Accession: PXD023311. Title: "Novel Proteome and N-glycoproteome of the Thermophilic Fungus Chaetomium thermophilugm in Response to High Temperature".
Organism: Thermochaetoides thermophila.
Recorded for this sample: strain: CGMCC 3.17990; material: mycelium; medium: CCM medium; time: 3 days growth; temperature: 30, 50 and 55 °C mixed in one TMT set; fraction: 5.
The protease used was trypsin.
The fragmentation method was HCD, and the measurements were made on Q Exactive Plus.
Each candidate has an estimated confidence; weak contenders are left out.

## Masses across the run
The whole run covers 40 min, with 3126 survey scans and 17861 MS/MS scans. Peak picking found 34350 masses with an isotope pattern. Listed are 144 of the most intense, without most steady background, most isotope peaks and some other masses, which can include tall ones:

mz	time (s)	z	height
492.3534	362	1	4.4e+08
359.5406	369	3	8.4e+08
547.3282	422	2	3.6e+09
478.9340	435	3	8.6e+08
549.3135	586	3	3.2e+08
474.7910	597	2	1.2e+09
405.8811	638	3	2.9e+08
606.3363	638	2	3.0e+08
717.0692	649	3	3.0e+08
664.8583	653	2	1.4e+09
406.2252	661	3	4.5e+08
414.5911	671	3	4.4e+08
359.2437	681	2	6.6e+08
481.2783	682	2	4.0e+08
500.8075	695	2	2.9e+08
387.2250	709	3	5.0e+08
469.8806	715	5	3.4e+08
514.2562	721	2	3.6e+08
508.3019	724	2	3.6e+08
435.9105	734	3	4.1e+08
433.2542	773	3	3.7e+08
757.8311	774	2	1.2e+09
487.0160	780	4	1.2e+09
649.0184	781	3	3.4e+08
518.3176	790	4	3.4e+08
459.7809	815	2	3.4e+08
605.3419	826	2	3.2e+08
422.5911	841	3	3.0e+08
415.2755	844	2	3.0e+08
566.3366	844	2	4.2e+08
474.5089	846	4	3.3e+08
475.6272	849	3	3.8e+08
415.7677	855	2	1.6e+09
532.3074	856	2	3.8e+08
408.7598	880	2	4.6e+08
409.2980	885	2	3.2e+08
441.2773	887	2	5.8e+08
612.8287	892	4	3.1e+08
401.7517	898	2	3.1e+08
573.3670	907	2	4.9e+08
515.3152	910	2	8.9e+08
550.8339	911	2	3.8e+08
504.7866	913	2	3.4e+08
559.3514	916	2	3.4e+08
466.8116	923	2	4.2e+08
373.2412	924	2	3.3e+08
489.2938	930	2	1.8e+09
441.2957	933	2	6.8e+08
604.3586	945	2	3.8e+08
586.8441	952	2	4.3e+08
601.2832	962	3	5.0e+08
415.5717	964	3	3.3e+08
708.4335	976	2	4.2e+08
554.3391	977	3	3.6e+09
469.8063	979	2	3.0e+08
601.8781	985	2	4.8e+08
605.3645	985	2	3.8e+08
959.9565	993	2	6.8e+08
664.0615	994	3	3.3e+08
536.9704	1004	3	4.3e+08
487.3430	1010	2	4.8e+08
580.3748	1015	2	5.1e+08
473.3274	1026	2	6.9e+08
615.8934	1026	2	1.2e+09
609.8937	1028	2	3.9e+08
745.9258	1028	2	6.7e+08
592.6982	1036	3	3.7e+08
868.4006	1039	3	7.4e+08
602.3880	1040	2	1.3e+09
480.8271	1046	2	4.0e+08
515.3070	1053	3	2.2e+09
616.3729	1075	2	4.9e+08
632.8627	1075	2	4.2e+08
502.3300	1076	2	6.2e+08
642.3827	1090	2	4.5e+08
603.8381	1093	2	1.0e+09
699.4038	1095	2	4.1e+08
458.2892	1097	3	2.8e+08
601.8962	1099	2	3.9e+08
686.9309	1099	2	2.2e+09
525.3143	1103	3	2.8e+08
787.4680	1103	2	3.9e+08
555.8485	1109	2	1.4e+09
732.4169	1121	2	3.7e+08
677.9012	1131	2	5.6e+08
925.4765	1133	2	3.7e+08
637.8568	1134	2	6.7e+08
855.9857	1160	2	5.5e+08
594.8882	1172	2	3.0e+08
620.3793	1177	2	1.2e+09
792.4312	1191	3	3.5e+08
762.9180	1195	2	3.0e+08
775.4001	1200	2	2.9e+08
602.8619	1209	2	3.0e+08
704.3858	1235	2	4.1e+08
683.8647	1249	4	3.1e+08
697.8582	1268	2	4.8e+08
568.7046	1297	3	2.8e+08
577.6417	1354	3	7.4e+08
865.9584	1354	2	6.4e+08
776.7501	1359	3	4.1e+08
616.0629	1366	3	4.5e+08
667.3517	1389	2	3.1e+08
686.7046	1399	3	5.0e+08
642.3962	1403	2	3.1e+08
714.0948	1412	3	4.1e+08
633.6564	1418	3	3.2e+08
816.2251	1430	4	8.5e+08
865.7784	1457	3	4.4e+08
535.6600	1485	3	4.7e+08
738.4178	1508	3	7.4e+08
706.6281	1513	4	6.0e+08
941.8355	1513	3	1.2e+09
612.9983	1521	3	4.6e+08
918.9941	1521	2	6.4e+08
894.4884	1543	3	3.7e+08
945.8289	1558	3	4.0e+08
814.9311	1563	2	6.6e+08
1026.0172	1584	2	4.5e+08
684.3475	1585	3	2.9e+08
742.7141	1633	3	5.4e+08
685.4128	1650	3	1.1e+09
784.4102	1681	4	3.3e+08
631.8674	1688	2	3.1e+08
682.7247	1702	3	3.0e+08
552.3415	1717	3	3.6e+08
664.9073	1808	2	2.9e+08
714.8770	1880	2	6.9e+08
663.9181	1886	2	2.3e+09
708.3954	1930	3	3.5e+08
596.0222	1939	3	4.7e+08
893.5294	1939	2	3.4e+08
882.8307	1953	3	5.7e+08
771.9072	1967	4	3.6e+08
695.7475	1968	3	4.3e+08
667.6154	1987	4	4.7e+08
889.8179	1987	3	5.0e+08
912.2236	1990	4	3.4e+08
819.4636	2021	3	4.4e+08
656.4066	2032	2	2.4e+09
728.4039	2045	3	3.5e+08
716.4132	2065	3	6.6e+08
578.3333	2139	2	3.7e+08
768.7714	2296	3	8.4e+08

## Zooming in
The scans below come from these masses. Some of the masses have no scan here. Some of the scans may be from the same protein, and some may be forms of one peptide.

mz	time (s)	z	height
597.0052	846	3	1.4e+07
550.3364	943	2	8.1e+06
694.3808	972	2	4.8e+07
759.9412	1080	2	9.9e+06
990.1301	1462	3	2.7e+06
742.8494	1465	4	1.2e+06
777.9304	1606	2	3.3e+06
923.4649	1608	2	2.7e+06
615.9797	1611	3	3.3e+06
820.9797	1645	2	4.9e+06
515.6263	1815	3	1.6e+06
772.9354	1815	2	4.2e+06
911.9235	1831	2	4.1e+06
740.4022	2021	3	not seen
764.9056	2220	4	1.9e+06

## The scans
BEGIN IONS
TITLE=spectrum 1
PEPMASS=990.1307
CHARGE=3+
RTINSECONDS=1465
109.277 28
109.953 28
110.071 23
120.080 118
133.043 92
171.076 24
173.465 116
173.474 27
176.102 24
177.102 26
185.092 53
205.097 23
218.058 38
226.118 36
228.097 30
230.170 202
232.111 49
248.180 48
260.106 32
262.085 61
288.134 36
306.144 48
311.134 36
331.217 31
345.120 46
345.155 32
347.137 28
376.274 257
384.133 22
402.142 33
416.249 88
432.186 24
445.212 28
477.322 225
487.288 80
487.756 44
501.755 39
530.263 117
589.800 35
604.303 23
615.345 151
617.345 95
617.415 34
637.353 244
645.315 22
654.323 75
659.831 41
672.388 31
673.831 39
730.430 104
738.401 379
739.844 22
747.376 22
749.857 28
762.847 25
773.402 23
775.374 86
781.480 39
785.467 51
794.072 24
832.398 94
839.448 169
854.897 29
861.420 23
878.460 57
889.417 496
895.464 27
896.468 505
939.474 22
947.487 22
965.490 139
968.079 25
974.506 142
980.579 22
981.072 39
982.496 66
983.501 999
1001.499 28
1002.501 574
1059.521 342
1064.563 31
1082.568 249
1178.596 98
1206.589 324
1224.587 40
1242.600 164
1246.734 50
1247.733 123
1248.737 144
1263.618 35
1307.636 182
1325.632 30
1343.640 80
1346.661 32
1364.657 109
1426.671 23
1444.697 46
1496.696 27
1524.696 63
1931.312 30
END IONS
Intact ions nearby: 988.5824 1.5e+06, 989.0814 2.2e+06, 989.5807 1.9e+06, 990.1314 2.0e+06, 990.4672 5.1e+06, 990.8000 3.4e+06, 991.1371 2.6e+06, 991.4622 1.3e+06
Proposed peptides:
1) (+229.16)-WAQC(+57.02)GGIGFTGC(+57.02)TTC(+57.02)VSGTTC(+57.02)TK(+229.16) - 99%
Protein: Cellulase (CTHT_0045500, G0S9D9, Chaetomium thermophilum)
What each peak is: 376.274 -> y1, 477.322 -> y2, 637.353 -> y3, 738.401 -> y4, 839.448 -> y5, 896.468 -> y6, 983.501 -> y7, 1082.568 -> y8, 1242.600 -> y9, 1343.640 -> y10, 1444.697 -> y11, 416.249 -> b1, 487.288 -> b2, 615.345 -> b3, 775.374 -> b4, 832.398 -> b5, 889.417 -> b6, 1002.501 -> b7, 1059.521 -> b8, 1206.589 -> b9, 1307.636 -> b10, 1364.657 -> b11, 1524.696 -> b12, 878.460 -> y6-H2O, 965.490 -> y7-H2O, 1064.563 -> y8-H2O, 1224.587 -> y9-H2O, 1325.632 -> y10-H2O, 1426.671 -> y11-H2O, 1346.661 -> b11-H2O, 747.376 -> a4, 861.420 -> a6, 974.506 -> a7, 1178.596 -> a9, 1496.696 -> a12, 177.102 -> int. GF-CO, 205.097 -> int. GF, 218.058 -> int. C(+57.02)G, 232.111 -> int. C(+57.02)V-CO, 260.106 -> int. C(+57.02)V, 262.085 -> int. C(+57.02)T, 288.134 -> int. GFT-H2O, 306.144 -> int. GFT, 347.137 -> int. C(+57.02)VS, 120.080 -> imm. F, 133.043 -> imm. C(cam), 230.170 -> intact tag
Probably co-isolated: (+229.16)-TAGSAIPANALYLQK(+229.16) (2+), giving 617.345 -> b5, 617.415 -> y3, 730.430 -> b6, 1246.734 -> y9

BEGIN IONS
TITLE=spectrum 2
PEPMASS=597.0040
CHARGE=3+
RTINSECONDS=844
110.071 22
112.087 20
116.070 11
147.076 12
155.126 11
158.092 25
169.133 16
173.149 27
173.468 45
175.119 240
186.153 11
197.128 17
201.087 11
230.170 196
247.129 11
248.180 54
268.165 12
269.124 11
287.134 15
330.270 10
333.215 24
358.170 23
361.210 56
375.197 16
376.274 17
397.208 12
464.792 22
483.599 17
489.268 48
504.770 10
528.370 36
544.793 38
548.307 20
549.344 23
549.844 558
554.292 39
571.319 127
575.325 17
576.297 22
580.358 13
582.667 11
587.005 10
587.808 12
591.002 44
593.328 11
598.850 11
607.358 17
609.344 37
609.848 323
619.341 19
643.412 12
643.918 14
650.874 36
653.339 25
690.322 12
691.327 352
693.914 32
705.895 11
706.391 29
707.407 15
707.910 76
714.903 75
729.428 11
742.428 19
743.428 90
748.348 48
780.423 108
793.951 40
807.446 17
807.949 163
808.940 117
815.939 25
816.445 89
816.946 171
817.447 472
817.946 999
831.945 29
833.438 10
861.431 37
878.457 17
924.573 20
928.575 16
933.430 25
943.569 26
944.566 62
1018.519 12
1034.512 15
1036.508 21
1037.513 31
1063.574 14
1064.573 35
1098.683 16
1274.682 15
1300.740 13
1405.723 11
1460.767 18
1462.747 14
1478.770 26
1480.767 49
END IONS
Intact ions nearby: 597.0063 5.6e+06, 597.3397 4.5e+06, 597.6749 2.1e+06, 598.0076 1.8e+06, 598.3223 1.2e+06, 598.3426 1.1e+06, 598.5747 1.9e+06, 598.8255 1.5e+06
Proposed peptides:
1) (+229.16)-MQSDGLK(+229.16)PVAER - 99%
Protein: Mitochondrial 2-oxoglutarate/malate carrier protein (CTHT_0042630, G0SAK7, Chaetomium thermophilum)
What each peak is: 175.119 -> y1, 375.197 -> y3, 571.319 -> y5, 928.575 -> y6, 464.792 -> y6^2+, 1098.683 -> y8, 549.844 -> y8^2+, 607.358 -> y9^2+, 1300.740 -> y10, 650.874 -> y10^2+, 714.903 -> y11^2+, 361.210 -> b1, 489.268 -> b2, 576.297 -> b3, 691.327 -> b4, 748.348 -> b5, 861.431 -> b6, 609.848 -> b7^2+, 707.910 -> b9^2+, 743.428 -> b10^2+, 807.949 -> b11^2+, 158.092 -> y1-NH3, 287.134 -> y2-NH3, 358.170 -> y3-NH3, 554.292 -> y5-NH3, 598.850 -> y9-NH3^2+, 705.895 -> y11-H2O^2+, 706.391 -> y11-NH3^2+, 333.215 -> a1, 548.307 -> a3, 833.438 -> a6, 591.002 -> parent-H2O^3+, 169.133 -> int. PV-CO, 197.128 -> int. PV, 201.087 -> int. AE, 268.165 -> int. PVA, 397.208 -> int. PVAE, 528.370 -> int. GLK(+229.16), 112.087 -> imm. R-NH3, 230.170 -> intact tag

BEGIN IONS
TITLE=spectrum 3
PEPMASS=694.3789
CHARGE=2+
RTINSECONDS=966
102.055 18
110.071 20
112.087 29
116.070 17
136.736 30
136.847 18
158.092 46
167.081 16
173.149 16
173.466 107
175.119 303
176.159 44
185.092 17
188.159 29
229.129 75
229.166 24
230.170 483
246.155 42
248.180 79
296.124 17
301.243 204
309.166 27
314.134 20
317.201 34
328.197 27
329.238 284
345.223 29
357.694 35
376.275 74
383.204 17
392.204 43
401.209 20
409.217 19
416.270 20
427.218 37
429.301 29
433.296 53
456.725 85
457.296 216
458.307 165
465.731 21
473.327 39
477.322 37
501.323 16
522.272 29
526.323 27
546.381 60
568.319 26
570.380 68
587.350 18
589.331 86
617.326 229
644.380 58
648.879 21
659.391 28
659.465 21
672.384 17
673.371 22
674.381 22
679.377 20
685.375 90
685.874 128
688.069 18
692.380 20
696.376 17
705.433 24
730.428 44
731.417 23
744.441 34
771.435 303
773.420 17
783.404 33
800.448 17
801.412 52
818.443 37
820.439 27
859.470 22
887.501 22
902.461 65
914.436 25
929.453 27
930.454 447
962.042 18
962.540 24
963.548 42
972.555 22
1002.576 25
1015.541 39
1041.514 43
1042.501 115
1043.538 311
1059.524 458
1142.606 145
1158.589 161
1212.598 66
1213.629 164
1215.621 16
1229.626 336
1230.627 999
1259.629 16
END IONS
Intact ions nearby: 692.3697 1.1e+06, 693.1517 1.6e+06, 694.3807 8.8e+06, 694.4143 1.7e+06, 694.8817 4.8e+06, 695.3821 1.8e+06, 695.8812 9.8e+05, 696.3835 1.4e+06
Proposed peptides:
1) (+229.16)-VQC(+57.02)PSELVAR - 99%
Protein: Cellulase (CTHT_0045500, G0S9D9, Chaetomium thermophilum)
What each peak is: 175.119 -> y1, 246.155 -> y2, 345.223 -> y3, 458.307 -> y4, 587.350 -> y5, 674.381 -> y6, 771.435 -> y7, 1059.524 -> y9, 329.238 -> b1, 457.296 -> b2, 617.326 -> b3, 801.412 -> b5, 930.454 -> b6, 1043.538 -> b7, 1142.606 -> b8, 158.092 -> y1-NH3, 229.129 -> y2-NH3, 328.197 -> y3-NH3, 914.436 -> y8-NH3, 1041.514 -> y9-H2O, 1042.501 -> y9-NH3, 783.404 -> b5-H2O, 301.243 -> a1, 429.301 -> a2, 589.331 -> a3, 773.420 -> a5, 902.461 -> a6, 1015.541 -> a7, 685.375 -> parent-H2O^2+, 685.874 -> parent-NH3^2+, 167.081 -> int. PS-H2O, 185.092 -> int. PS, 296.124 -> int. PSE-H2O, 314.134 -> int. PSE, 427.218 -> int. PSEL, 102.055 -> imm. E, 112.087 -> imm. R-NH3, 230.170 -> intact tag

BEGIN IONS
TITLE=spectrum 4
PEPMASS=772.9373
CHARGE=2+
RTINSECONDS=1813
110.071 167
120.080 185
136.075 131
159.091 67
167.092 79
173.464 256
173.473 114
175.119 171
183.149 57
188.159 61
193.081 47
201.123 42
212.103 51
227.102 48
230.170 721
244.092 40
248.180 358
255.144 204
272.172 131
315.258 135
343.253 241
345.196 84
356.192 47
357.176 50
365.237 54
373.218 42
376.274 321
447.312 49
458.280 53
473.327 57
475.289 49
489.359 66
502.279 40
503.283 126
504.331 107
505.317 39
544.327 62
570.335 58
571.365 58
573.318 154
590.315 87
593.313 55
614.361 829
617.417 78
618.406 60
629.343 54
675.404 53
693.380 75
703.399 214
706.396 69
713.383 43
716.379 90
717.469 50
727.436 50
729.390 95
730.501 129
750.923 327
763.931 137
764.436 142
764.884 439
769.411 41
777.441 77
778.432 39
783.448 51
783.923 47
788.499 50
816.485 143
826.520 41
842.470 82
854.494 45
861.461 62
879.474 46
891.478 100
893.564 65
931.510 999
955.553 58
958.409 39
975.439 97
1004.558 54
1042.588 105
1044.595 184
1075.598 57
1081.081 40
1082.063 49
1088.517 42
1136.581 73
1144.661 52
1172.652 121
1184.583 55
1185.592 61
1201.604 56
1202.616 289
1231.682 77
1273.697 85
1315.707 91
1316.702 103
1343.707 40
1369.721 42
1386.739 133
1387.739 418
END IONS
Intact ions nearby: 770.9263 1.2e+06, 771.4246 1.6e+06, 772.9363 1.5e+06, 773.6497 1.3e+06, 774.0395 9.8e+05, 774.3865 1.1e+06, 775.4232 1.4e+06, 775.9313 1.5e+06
Proposed peptides:
1) (+229.16)-LC(+57.02)SLLDIQTPR - 99%
Protein: Uncharacterized protein (CTHT_0025460, G0S5Z4, Chaetomium thermophilum)
What each peak is: 175.119 -> y1, 272.172 -> y2, 373.218 -> y3, 614.361 -> y5, 729.390 -> y6, 842.470 -> y7, 955.553 -> y8, 1042.588 -> y9, 1202.616 -> y10, 343.253 -> b1, 503.283 -> b2, 590.315 -> b3, 703.399 -> b4, 816.485 -> b5, 931.510 -> b6, 1044.595 -> b7, 1172.652 -> b8, 1273.697 -> b9, 255.144 -> y2-NH3, 356.192 -> y3-NH3, 1185.592 -> y10-NH3, 315.258 -> a1, 475.289 -> a2, 675.404 -> a4, 1144.661 -> a8, 763.931 -> parent-H2O^2+, 357.176 -> int. DIQ, 230.170 -> intact tag, 764.436 -> parent-H2O^2+ isotope

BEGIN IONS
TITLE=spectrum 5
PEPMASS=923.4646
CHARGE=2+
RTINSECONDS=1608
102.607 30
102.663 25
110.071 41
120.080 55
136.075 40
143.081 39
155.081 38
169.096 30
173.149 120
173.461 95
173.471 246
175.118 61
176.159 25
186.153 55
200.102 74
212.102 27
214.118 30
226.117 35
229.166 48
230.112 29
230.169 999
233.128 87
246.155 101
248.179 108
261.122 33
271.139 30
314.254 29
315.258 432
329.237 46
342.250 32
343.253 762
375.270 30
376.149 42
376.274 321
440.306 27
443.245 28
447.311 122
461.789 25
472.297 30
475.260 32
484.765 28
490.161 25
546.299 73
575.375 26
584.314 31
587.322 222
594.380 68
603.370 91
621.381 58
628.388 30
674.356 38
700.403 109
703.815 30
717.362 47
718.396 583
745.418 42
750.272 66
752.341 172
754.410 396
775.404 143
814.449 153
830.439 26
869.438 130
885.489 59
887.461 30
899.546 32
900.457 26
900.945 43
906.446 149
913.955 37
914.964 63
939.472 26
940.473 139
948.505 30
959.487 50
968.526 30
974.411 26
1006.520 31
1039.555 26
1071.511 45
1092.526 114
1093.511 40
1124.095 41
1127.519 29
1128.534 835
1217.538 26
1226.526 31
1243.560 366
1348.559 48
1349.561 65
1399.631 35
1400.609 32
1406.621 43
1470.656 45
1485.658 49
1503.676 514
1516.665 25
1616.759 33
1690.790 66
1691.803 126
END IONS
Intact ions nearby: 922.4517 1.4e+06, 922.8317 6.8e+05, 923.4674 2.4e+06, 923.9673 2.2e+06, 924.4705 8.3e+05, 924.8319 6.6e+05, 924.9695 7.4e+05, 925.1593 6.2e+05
Proposed peptides:
1) (+229.16)-LPYN(+0.98)GMADC(+57.02)FAK(+229.16) - 99%
Protein: Mitochondrial 2-oxoglutarate/malate carrier protein (CTHT_0042630, G0SAK7, Chaetomium thermophilum)
What each peak is: 376.274 -> y1, 447.311 -> y2, 594.380 -> y3, 754.410 -> y4, 869.438 -> y5, 940.473 -> y6, 1071.511 -> y7, 1128.534 -> y8, 1243.560 -> y9, 1406.621 -> y10, 703.815 -> y10^2+, 1503.676 -> y11, 752.341 -> y11^2+, 343.253 -> b1, 440.306 -> b2, 603.370 -> b3, 718.396 -> b4, 1092.526 -> b8, 1470.656 -> b11, 1226.526 -> y9-NH3, 1485.658 -> y11-H2O, 959.487 -> b7-H2O, 315.258 -> a1, 575.375 -> a3, 233.128 -> int. PY-CO, 261.122 -> int. PY, 376.149 -> int. PYN(+0.98), 120.080 -> imm. F, 136.075 -> imm. Y, 230.169 -> intact tag

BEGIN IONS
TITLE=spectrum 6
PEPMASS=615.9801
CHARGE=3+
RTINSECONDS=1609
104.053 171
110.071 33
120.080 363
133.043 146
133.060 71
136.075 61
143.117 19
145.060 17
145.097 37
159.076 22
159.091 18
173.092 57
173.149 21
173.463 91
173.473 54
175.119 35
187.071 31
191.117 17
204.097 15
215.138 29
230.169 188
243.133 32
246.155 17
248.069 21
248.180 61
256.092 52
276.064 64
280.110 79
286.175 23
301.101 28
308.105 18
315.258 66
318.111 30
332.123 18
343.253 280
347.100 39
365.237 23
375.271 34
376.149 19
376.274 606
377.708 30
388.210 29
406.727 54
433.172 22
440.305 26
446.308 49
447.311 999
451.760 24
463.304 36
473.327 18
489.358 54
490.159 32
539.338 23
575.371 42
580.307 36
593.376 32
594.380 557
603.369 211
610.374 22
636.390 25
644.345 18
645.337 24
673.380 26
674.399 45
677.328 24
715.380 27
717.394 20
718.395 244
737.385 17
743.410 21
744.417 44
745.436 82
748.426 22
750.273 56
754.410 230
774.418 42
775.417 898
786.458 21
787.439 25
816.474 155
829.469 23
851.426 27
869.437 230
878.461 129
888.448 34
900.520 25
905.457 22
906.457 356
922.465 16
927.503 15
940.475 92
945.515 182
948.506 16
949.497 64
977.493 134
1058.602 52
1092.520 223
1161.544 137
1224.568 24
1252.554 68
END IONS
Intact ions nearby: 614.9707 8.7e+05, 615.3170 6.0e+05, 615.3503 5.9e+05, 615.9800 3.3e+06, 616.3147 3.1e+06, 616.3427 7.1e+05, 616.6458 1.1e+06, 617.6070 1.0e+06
The same neutral mass as scan 5, at another charge and at about the same time. Recurring here: scan 5's b4, b8, y1, y2, y3, y4, y5 and y6.
Proposed peptides:
1) (+229.16)-LPYN(+0.98)GMADC(+57.02)FAK(+229.16) - 99%
Protein: Mitochondrial 2-oxoglutarate/malate carrier protein (CTHT_0042630, G0SAK7, Chaetomium thermophilum)
What each peak is: 376.274 -> y1, 447.311 -> y2, 594.380 -> y3, 754.410 -> y4, 377.708 -> y4^2+, 869.437 -> y5, 940.475 -> y6, 343.253 -> b1, 440.305 -> b2, 603.369 -> b3, 718.395 -> b4, 775.417 -> b5, 906.457 -> b6, 977.493 -> b7, 1092.520 -> b8, 1252.554 -> b9, 737.385 -> y4-NH3, 851.426 -> y5-H2O, 922.465 -> y6-H2O, 888.448 -> b6-H2O, 315.258 -> a1, 575.371 -> a3, 878.461 -> a6, 949.497 -> a7, 159.076 -> int. AD-CO, 187.071 -> int. AD, 248.069 -> int. DC(+57.02)-CO, 276.064 -> int. DC(+57.02), 280.110 -> int. C(+57.02)F-CO, 308.105 -> int. C(+57.02)F, 318.111 -> int. MAD, 347.100 -> int. ADC(+57.02), 376.149 -> int. PYN(+0.98), 433.172 -> int. PYN(+0.98)G, 104.053 -> imm. M, 120.080 -> imm. F, 133.043 -> imm. C(cam), 136.075 -> imm. Y, 230.169 -> intact tag

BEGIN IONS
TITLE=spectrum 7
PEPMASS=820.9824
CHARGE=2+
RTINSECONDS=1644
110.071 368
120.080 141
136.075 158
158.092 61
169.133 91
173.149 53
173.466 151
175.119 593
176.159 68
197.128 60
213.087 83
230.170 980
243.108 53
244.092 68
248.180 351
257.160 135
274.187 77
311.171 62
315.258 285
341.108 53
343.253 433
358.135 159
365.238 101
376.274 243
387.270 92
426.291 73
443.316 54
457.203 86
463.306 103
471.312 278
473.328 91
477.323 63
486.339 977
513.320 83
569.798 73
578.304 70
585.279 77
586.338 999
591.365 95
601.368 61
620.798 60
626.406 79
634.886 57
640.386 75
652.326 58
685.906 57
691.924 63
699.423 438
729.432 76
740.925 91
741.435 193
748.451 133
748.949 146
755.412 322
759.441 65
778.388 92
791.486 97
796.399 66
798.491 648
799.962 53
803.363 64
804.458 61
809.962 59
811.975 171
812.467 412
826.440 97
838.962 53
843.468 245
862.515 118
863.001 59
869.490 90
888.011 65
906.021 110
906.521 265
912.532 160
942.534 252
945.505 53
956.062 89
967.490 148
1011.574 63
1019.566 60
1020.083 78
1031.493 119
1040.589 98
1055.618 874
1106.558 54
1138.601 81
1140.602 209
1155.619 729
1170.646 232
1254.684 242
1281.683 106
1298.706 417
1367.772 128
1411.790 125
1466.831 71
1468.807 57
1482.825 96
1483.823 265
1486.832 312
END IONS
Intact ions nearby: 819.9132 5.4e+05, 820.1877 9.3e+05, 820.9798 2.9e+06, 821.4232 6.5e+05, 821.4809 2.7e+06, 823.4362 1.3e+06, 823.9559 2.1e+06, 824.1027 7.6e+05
Proposed peptides:
1) (+229.16)-LQDLVNQDVIVR - 99%
Protein: Sm protein F (CTHT_0005760, G0RY82, Chaetomium thermophilum)
What each peak is: 175.119 -> y1, 274.187 -> y2, 387.270 -> y3, 486.339 -> y4, 601.368 -> y5, 843.468 -> y7, 942.534 -> y8, 1055.618 -> y9, 1170.646 -> y10, 1298.706 -> y11, 343.253 -> b1, 471.312 -> b2, 586.338 -> b3, 699.423 -> b4, 798.491 -> b5, 912.532 -> b6, 1040.589 -> b7, 1155.619 -> b8, 1254.684 -> b9, 1367.772 -> b10, 1466.831 -> b11, 158.092 -> y1-NH3, 257.160 -> y2-NH3, 826.440 -> y7-NH3, 1281.683 -> y11-NH3, 1138.601 -> b8-NH3, 315.258 -> a1, 443.316 -> a2, 811.975 -> parent-H2O^2+, 812.467 -> parent-NH3^2+, 243.108 -> int. NQ, 244.092 -> int. QD, 358.135 -> int. NQD, 457.203 -> int. VNQD, 230.170 -> intact tag

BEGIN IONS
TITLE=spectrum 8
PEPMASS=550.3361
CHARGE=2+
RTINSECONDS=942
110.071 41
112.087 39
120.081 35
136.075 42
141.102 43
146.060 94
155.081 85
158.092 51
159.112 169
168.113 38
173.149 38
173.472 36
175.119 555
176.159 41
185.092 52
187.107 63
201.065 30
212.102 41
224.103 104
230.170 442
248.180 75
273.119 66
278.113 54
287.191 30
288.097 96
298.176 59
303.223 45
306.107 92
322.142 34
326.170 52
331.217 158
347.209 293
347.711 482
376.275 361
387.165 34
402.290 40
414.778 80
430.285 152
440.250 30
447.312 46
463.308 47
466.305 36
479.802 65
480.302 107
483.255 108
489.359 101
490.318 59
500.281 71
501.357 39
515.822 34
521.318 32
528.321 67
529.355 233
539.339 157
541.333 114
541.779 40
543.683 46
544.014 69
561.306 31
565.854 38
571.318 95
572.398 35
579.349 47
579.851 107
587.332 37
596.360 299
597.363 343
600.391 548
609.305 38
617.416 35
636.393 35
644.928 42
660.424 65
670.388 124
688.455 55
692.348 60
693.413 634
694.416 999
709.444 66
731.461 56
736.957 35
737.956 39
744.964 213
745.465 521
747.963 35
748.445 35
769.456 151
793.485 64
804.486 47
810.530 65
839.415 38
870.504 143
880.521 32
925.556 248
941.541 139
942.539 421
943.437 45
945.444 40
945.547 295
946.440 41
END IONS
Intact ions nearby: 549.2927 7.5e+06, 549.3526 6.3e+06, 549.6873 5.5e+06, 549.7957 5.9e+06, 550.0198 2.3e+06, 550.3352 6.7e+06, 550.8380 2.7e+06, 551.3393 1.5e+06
Proposed peptides:
1) (+229.16)-TVVAPLDR - 99%
Protein: Mitochondrial thiamine pyrophosphate carrier 1 (CTHT_0033220, G0S5J9, Chaetomium thermophilum)
What each peak is: 175.119 -> y1, 500.281 -> y4, 571.318 -> y5, 670.388 -> y6, 769.456 -> y7, 331.217 -> b1, 430.285 -> b2, 529.355 -> b3, 600.391 -> b4, 810.530 -> b6, 925.556 -> b7, 158.092 -> y1-NH3, 273.119 -> y2-NH3, 483.255 -> y4-NH3, 303.223 -> a1, 402.290 -> a2, 501.357 -> a3, 572.398 -> a4, 541.333 -> parent-H2O^2+, 326.170 -> int. PLD, 112.087 -> imm. R-NH3, 230.170 -> intact tag

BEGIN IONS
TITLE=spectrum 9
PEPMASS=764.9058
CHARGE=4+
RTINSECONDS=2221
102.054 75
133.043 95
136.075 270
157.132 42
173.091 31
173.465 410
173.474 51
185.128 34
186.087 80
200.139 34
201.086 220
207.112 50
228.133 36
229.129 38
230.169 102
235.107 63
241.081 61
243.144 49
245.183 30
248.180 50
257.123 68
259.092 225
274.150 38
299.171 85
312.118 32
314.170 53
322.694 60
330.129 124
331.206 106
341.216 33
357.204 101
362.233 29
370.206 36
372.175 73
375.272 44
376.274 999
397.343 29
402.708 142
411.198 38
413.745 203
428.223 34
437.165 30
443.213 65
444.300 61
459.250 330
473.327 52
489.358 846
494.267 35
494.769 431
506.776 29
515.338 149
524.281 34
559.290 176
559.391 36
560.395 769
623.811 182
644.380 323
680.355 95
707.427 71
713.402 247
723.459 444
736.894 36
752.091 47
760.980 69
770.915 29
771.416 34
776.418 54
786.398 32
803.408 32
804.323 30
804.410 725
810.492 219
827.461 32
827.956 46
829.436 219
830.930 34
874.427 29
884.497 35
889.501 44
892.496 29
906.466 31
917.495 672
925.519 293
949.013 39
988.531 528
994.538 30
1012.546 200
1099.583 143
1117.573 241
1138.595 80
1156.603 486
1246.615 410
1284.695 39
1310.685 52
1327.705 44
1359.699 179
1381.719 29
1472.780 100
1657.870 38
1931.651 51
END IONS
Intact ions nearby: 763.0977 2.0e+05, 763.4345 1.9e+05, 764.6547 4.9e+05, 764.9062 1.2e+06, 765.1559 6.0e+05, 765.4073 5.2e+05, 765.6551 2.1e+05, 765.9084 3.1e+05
Proposed peptides: unidentified

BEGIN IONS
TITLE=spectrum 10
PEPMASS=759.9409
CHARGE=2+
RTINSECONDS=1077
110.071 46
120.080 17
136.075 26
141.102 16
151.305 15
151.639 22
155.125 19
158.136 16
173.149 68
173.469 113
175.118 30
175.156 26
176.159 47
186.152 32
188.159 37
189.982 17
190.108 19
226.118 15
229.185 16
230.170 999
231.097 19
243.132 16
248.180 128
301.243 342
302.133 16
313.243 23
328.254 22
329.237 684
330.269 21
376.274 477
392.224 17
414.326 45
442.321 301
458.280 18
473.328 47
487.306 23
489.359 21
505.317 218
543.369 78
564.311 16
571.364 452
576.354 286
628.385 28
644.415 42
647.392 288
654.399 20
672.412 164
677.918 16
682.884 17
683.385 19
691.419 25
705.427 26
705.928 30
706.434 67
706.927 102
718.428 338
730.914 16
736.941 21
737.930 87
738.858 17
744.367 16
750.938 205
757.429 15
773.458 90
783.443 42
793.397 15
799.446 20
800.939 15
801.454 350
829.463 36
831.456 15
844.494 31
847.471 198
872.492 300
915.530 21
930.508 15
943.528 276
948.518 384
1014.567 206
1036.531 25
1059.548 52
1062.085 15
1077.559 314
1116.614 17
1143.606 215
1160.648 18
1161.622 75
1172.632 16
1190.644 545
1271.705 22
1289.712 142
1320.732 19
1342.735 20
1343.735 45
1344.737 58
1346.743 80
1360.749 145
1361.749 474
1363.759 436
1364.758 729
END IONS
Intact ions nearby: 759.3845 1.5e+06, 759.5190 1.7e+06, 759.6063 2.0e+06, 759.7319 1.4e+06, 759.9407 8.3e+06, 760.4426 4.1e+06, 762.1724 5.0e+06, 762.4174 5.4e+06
Proposed peptides:
1) (+229.16)-VLETEAAAEK(+229.16) - 99%
Protein: Pre-mRNA-splicing factor SPF27 (CTHT_0052340, G0SDM8, Chaetomium thermophilum)
What each peak is: 376.274 -> y1, 505.317 -> y2, 576.354 -> y3, 647.392 -> y4, 718.428 -> y5, 847.471 -> y6, 948.518 -> y7, 1077.559 -> y8, 1190.644 -> y9, 329.237 -> b1, 442.321 -> b2, 571.364 -> b3, 672.412 -> b4, 801.454 -> b5, 872.492 -> b6, 943.528 -> b7, 1014.567 -> b8, 1143.606 -> b9, 487.306 -> y2-H2O, 829.463 -> y6-H2O, 930.508 -> y7-H2O, 1059.548 -> y8-H2O, 1172.632 -> y9-H2O, 654.399 -> b4-H2O, 783.443 -> b5-H2O, 301.243 -> a1, 414.326 -> a2, 543.369 -> a3, 644.415 -> a4, 773.458 -> a5, 844.494 -> a6, 915.530 -> a7, 750.938 -> parent-H2O^2+, 231.097 -> int. ET, 243.132 -> int. LE, 302.133 -> int. TEA, 230.170 -> intact tag

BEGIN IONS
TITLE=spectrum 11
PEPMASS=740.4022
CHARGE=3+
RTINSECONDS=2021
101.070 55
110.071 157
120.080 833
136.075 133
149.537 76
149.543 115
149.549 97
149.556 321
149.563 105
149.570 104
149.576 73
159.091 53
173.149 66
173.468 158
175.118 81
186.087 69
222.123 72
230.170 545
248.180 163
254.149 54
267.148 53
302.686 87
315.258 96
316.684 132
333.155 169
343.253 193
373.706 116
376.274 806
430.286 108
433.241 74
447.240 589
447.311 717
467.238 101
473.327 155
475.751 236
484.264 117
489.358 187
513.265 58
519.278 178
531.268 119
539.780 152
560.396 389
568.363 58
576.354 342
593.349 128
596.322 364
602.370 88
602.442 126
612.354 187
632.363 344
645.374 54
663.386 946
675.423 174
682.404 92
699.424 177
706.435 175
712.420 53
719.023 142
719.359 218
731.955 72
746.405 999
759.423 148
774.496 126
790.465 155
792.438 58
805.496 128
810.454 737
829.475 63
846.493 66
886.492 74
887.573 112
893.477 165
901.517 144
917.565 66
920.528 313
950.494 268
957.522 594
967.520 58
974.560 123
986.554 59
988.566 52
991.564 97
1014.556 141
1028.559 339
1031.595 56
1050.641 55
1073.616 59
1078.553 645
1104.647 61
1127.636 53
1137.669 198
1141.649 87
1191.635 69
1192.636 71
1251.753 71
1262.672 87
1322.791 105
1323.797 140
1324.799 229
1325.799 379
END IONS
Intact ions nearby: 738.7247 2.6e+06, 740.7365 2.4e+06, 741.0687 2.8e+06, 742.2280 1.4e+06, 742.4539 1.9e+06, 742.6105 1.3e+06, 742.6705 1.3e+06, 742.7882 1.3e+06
Proposed peptides:
1) (+229.16)-AM(+15.99)ALNFGQLAFFSEAK(+229.16) - 99%
Protein: Mitochondrial 2-oxoglutarate/malate carrier protein (CTHT_0042630, G0SAK7, Chaetomium thermophilum)
What each peak is: 376.274 -> y1, 447.311 -> y2, 576.354 -> y3, 663.386 -> y4, 810.454 -> y5, 957.522 -> y6, 1028.559 -> y7, 1141.649 -> y8, 519.278 -> b3, 632.363 -> b4, 746.405 -> b5, 893.477 -> b6, 950.494 -> b7, 1078.553 -> b8, 1191.635 -> b9, 1262.672 -> b10, 430.286 -> y2-NH3, 645.374 -> y4-H2O, 792.438 -> y5-H2O, 568.363 -> b4-CH4SO, 682.404 -> b5-CH4SO, 829.475 -> b6-CH4SO, 886.492 -> b7-CH4SO, 1014.556 -> b8-CH4SO, 1127.636 -> b9-CH4SO, 186.087 -> int. GQ, 333.155 -> int. FGQ, 101.070 -> imm. Q, 120.080 -> imm. F, 230.170 -> intact tag, 1192.636 -> b9 isotope

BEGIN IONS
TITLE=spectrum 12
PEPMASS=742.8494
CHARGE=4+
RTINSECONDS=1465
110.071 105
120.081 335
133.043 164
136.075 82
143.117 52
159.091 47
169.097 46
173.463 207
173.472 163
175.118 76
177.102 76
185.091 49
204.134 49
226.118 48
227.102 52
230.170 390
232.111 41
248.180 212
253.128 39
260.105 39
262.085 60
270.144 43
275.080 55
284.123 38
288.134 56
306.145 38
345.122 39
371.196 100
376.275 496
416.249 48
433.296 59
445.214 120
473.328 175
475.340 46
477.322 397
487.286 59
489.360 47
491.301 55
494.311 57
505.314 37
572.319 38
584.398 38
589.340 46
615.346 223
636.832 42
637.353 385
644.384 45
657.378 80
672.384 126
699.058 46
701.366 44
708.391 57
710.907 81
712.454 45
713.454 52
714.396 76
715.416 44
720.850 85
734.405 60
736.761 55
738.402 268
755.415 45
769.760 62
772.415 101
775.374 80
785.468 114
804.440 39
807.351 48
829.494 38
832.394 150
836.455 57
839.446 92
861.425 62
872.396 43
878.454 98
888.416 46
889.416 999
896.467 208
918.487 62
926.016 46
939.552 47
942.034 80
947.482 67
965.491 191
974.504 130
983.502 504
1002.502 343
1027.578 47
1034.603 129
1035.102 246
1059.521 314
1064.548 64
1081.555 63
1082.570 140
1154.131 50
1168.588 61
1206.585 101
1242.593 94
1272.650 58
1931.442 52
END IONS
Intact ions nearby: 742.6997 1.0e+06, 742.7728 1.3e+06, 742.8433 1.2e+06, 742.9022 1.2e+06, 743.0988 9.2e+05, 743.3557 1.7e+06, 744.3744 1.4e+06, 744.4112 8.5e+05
The same neutral mass as scan 1, at another charge and at about the same time. Shared peaks include scan 1's y2, y3, y4, y5, y6, y7, y8 and y9.
Proposed peptides:
1) (+229.16)-WAQC(+57.02)GGIGFTGC(+57.02)TTC(+57.02)VSGTTC(+57.02)TK(+229.16) - 99%
Protein: Cellulase (CTHT_0045500, G0S9D9, Chaetomium thermophilum)
What each peak is: 376.275 -> y1, 477.322 -> y2, 637.353 -> y3, 738.402 -> y4, 839.446 -> y5, 896.467 -> y6, 983.502 -> y7, 1082.570 -> y8, 1242.593 -> y9, 416.249 -> b1, 487.286 -> b2, 615.346 -> b3, 775.374 -> b4, 832.394 -> b5, 889.416 -> b6, 1002.502 -> b7, 1059.521 -> b8, 1206.585 -> b9, 878.454 -> y6-H2O, 965.491 -> y7-H2O, 872.396 -> b6-NH3, 861.425 -> a6, 974.504 -> a7, 232.111 -> int. C(+57.02)V-CO, 260.105 -> int. C(+57.02)V, 262.085 -> int. C(+57.02)T, 275.080 -> int. C(+57.02)GG, 288.134 -> int. GFT-H2O, 306.145 -> int. GFT, 120.081 -> imm. F, 133.043 -> imm. C(cam), 159.091 -> imm. W, 230.170 -> intact tag

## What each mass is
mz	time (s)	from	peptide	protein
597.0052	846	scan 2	(+229.16)-MQSDGLK(+229.16)PVAER	Mitochondrial 2-oxoglutarate/malate carrier protein (G0SAK7)
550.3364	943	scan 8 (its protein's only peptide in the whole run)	(+229.16)-TVVAPLDR	Mitochondrial thiamine pyrophosphate carrier 1 (G0S5J9) (rests on one peptide)
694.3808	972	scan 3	(+229.16)-VQC(+57.02)PSELVAR	Cellulase (G0S9D9)
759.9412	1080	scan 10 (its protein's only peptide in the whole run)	(+229.16)-VLETEAAAEK(+229.16)	Pre-mRNA-splicing factor SPF27 (G0SDM8) (rests on one peptide)
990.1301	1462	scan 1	(+229.16)-WAQC(+57.02)GGIGFTGC(+57.02)TTC(+57.02)VSGTTC(+57.02)TK(+229.16)	Cellulase (G0S9D9)
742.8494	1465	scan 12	(+229.16)-WAQC(+57.02)GGIGFTGC(+57.02)TTC(+57.02)VSGTTC(+57.02)TK(+229.16)	Cellulase (G0S9D9)
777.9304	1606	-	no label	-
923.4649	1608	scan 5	(+229.16)-LPYN(+0.98)GMADC(+57.02)FAK(+229.16)	Mitochondrial 2-oxoglutarate/malate carrier protein (G0SAK7)
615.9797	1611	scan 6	(+229.16)-LPYN(+0.98)GMADC(+57.02)FAK(+229.16)	Mitochondrial 2-oxoglutarate/malate carrier protein (G0SAK7)
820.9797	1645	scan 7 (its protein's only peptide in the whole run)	(+229.16)-LQDLVNQDVIVR	Sm protein F (G0RY82) (rests on one peptide)
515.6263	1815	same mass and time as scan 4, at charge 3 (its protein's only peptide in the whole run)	(+229.16)-LC(+57.02)SLLDIQTPR	Uncharacterized protein (G0S5Z4) (rests on one peptide)
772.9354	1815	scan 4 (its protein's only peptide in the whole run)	(+229.16)-LC(+57.02)SLLDIQTPR	Uncharacterized protein (G0S5Z4) (rests on one peptide)
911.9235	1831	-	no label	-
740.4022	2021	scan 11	(+229.16)-AM(+15.99)ALNFGQLAFFSEAK(+229.16)	Mitochondrial 2-oxoglutarate/malate carrier protein (G0SAK7)
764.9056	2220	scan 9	no label	-

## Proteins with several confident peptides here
- Scans 1, 3 and 12: 2 peptides of Cellulase (CTHT_0045500, G0S9D9, Chaetomium thermophilum). These scans cover residues 207-216 and 279-301 of its 314 residues.
- Scans 2, 5, 6 and 11: 3 peptides of Mitochondrial 2-oxoglutarate/malate carrier protein (CTHT_0042630, G0SAK7, Chaetomium thermophilum). These scans cover residues 153-164, 197-212 and 263-274 of its 314 residues.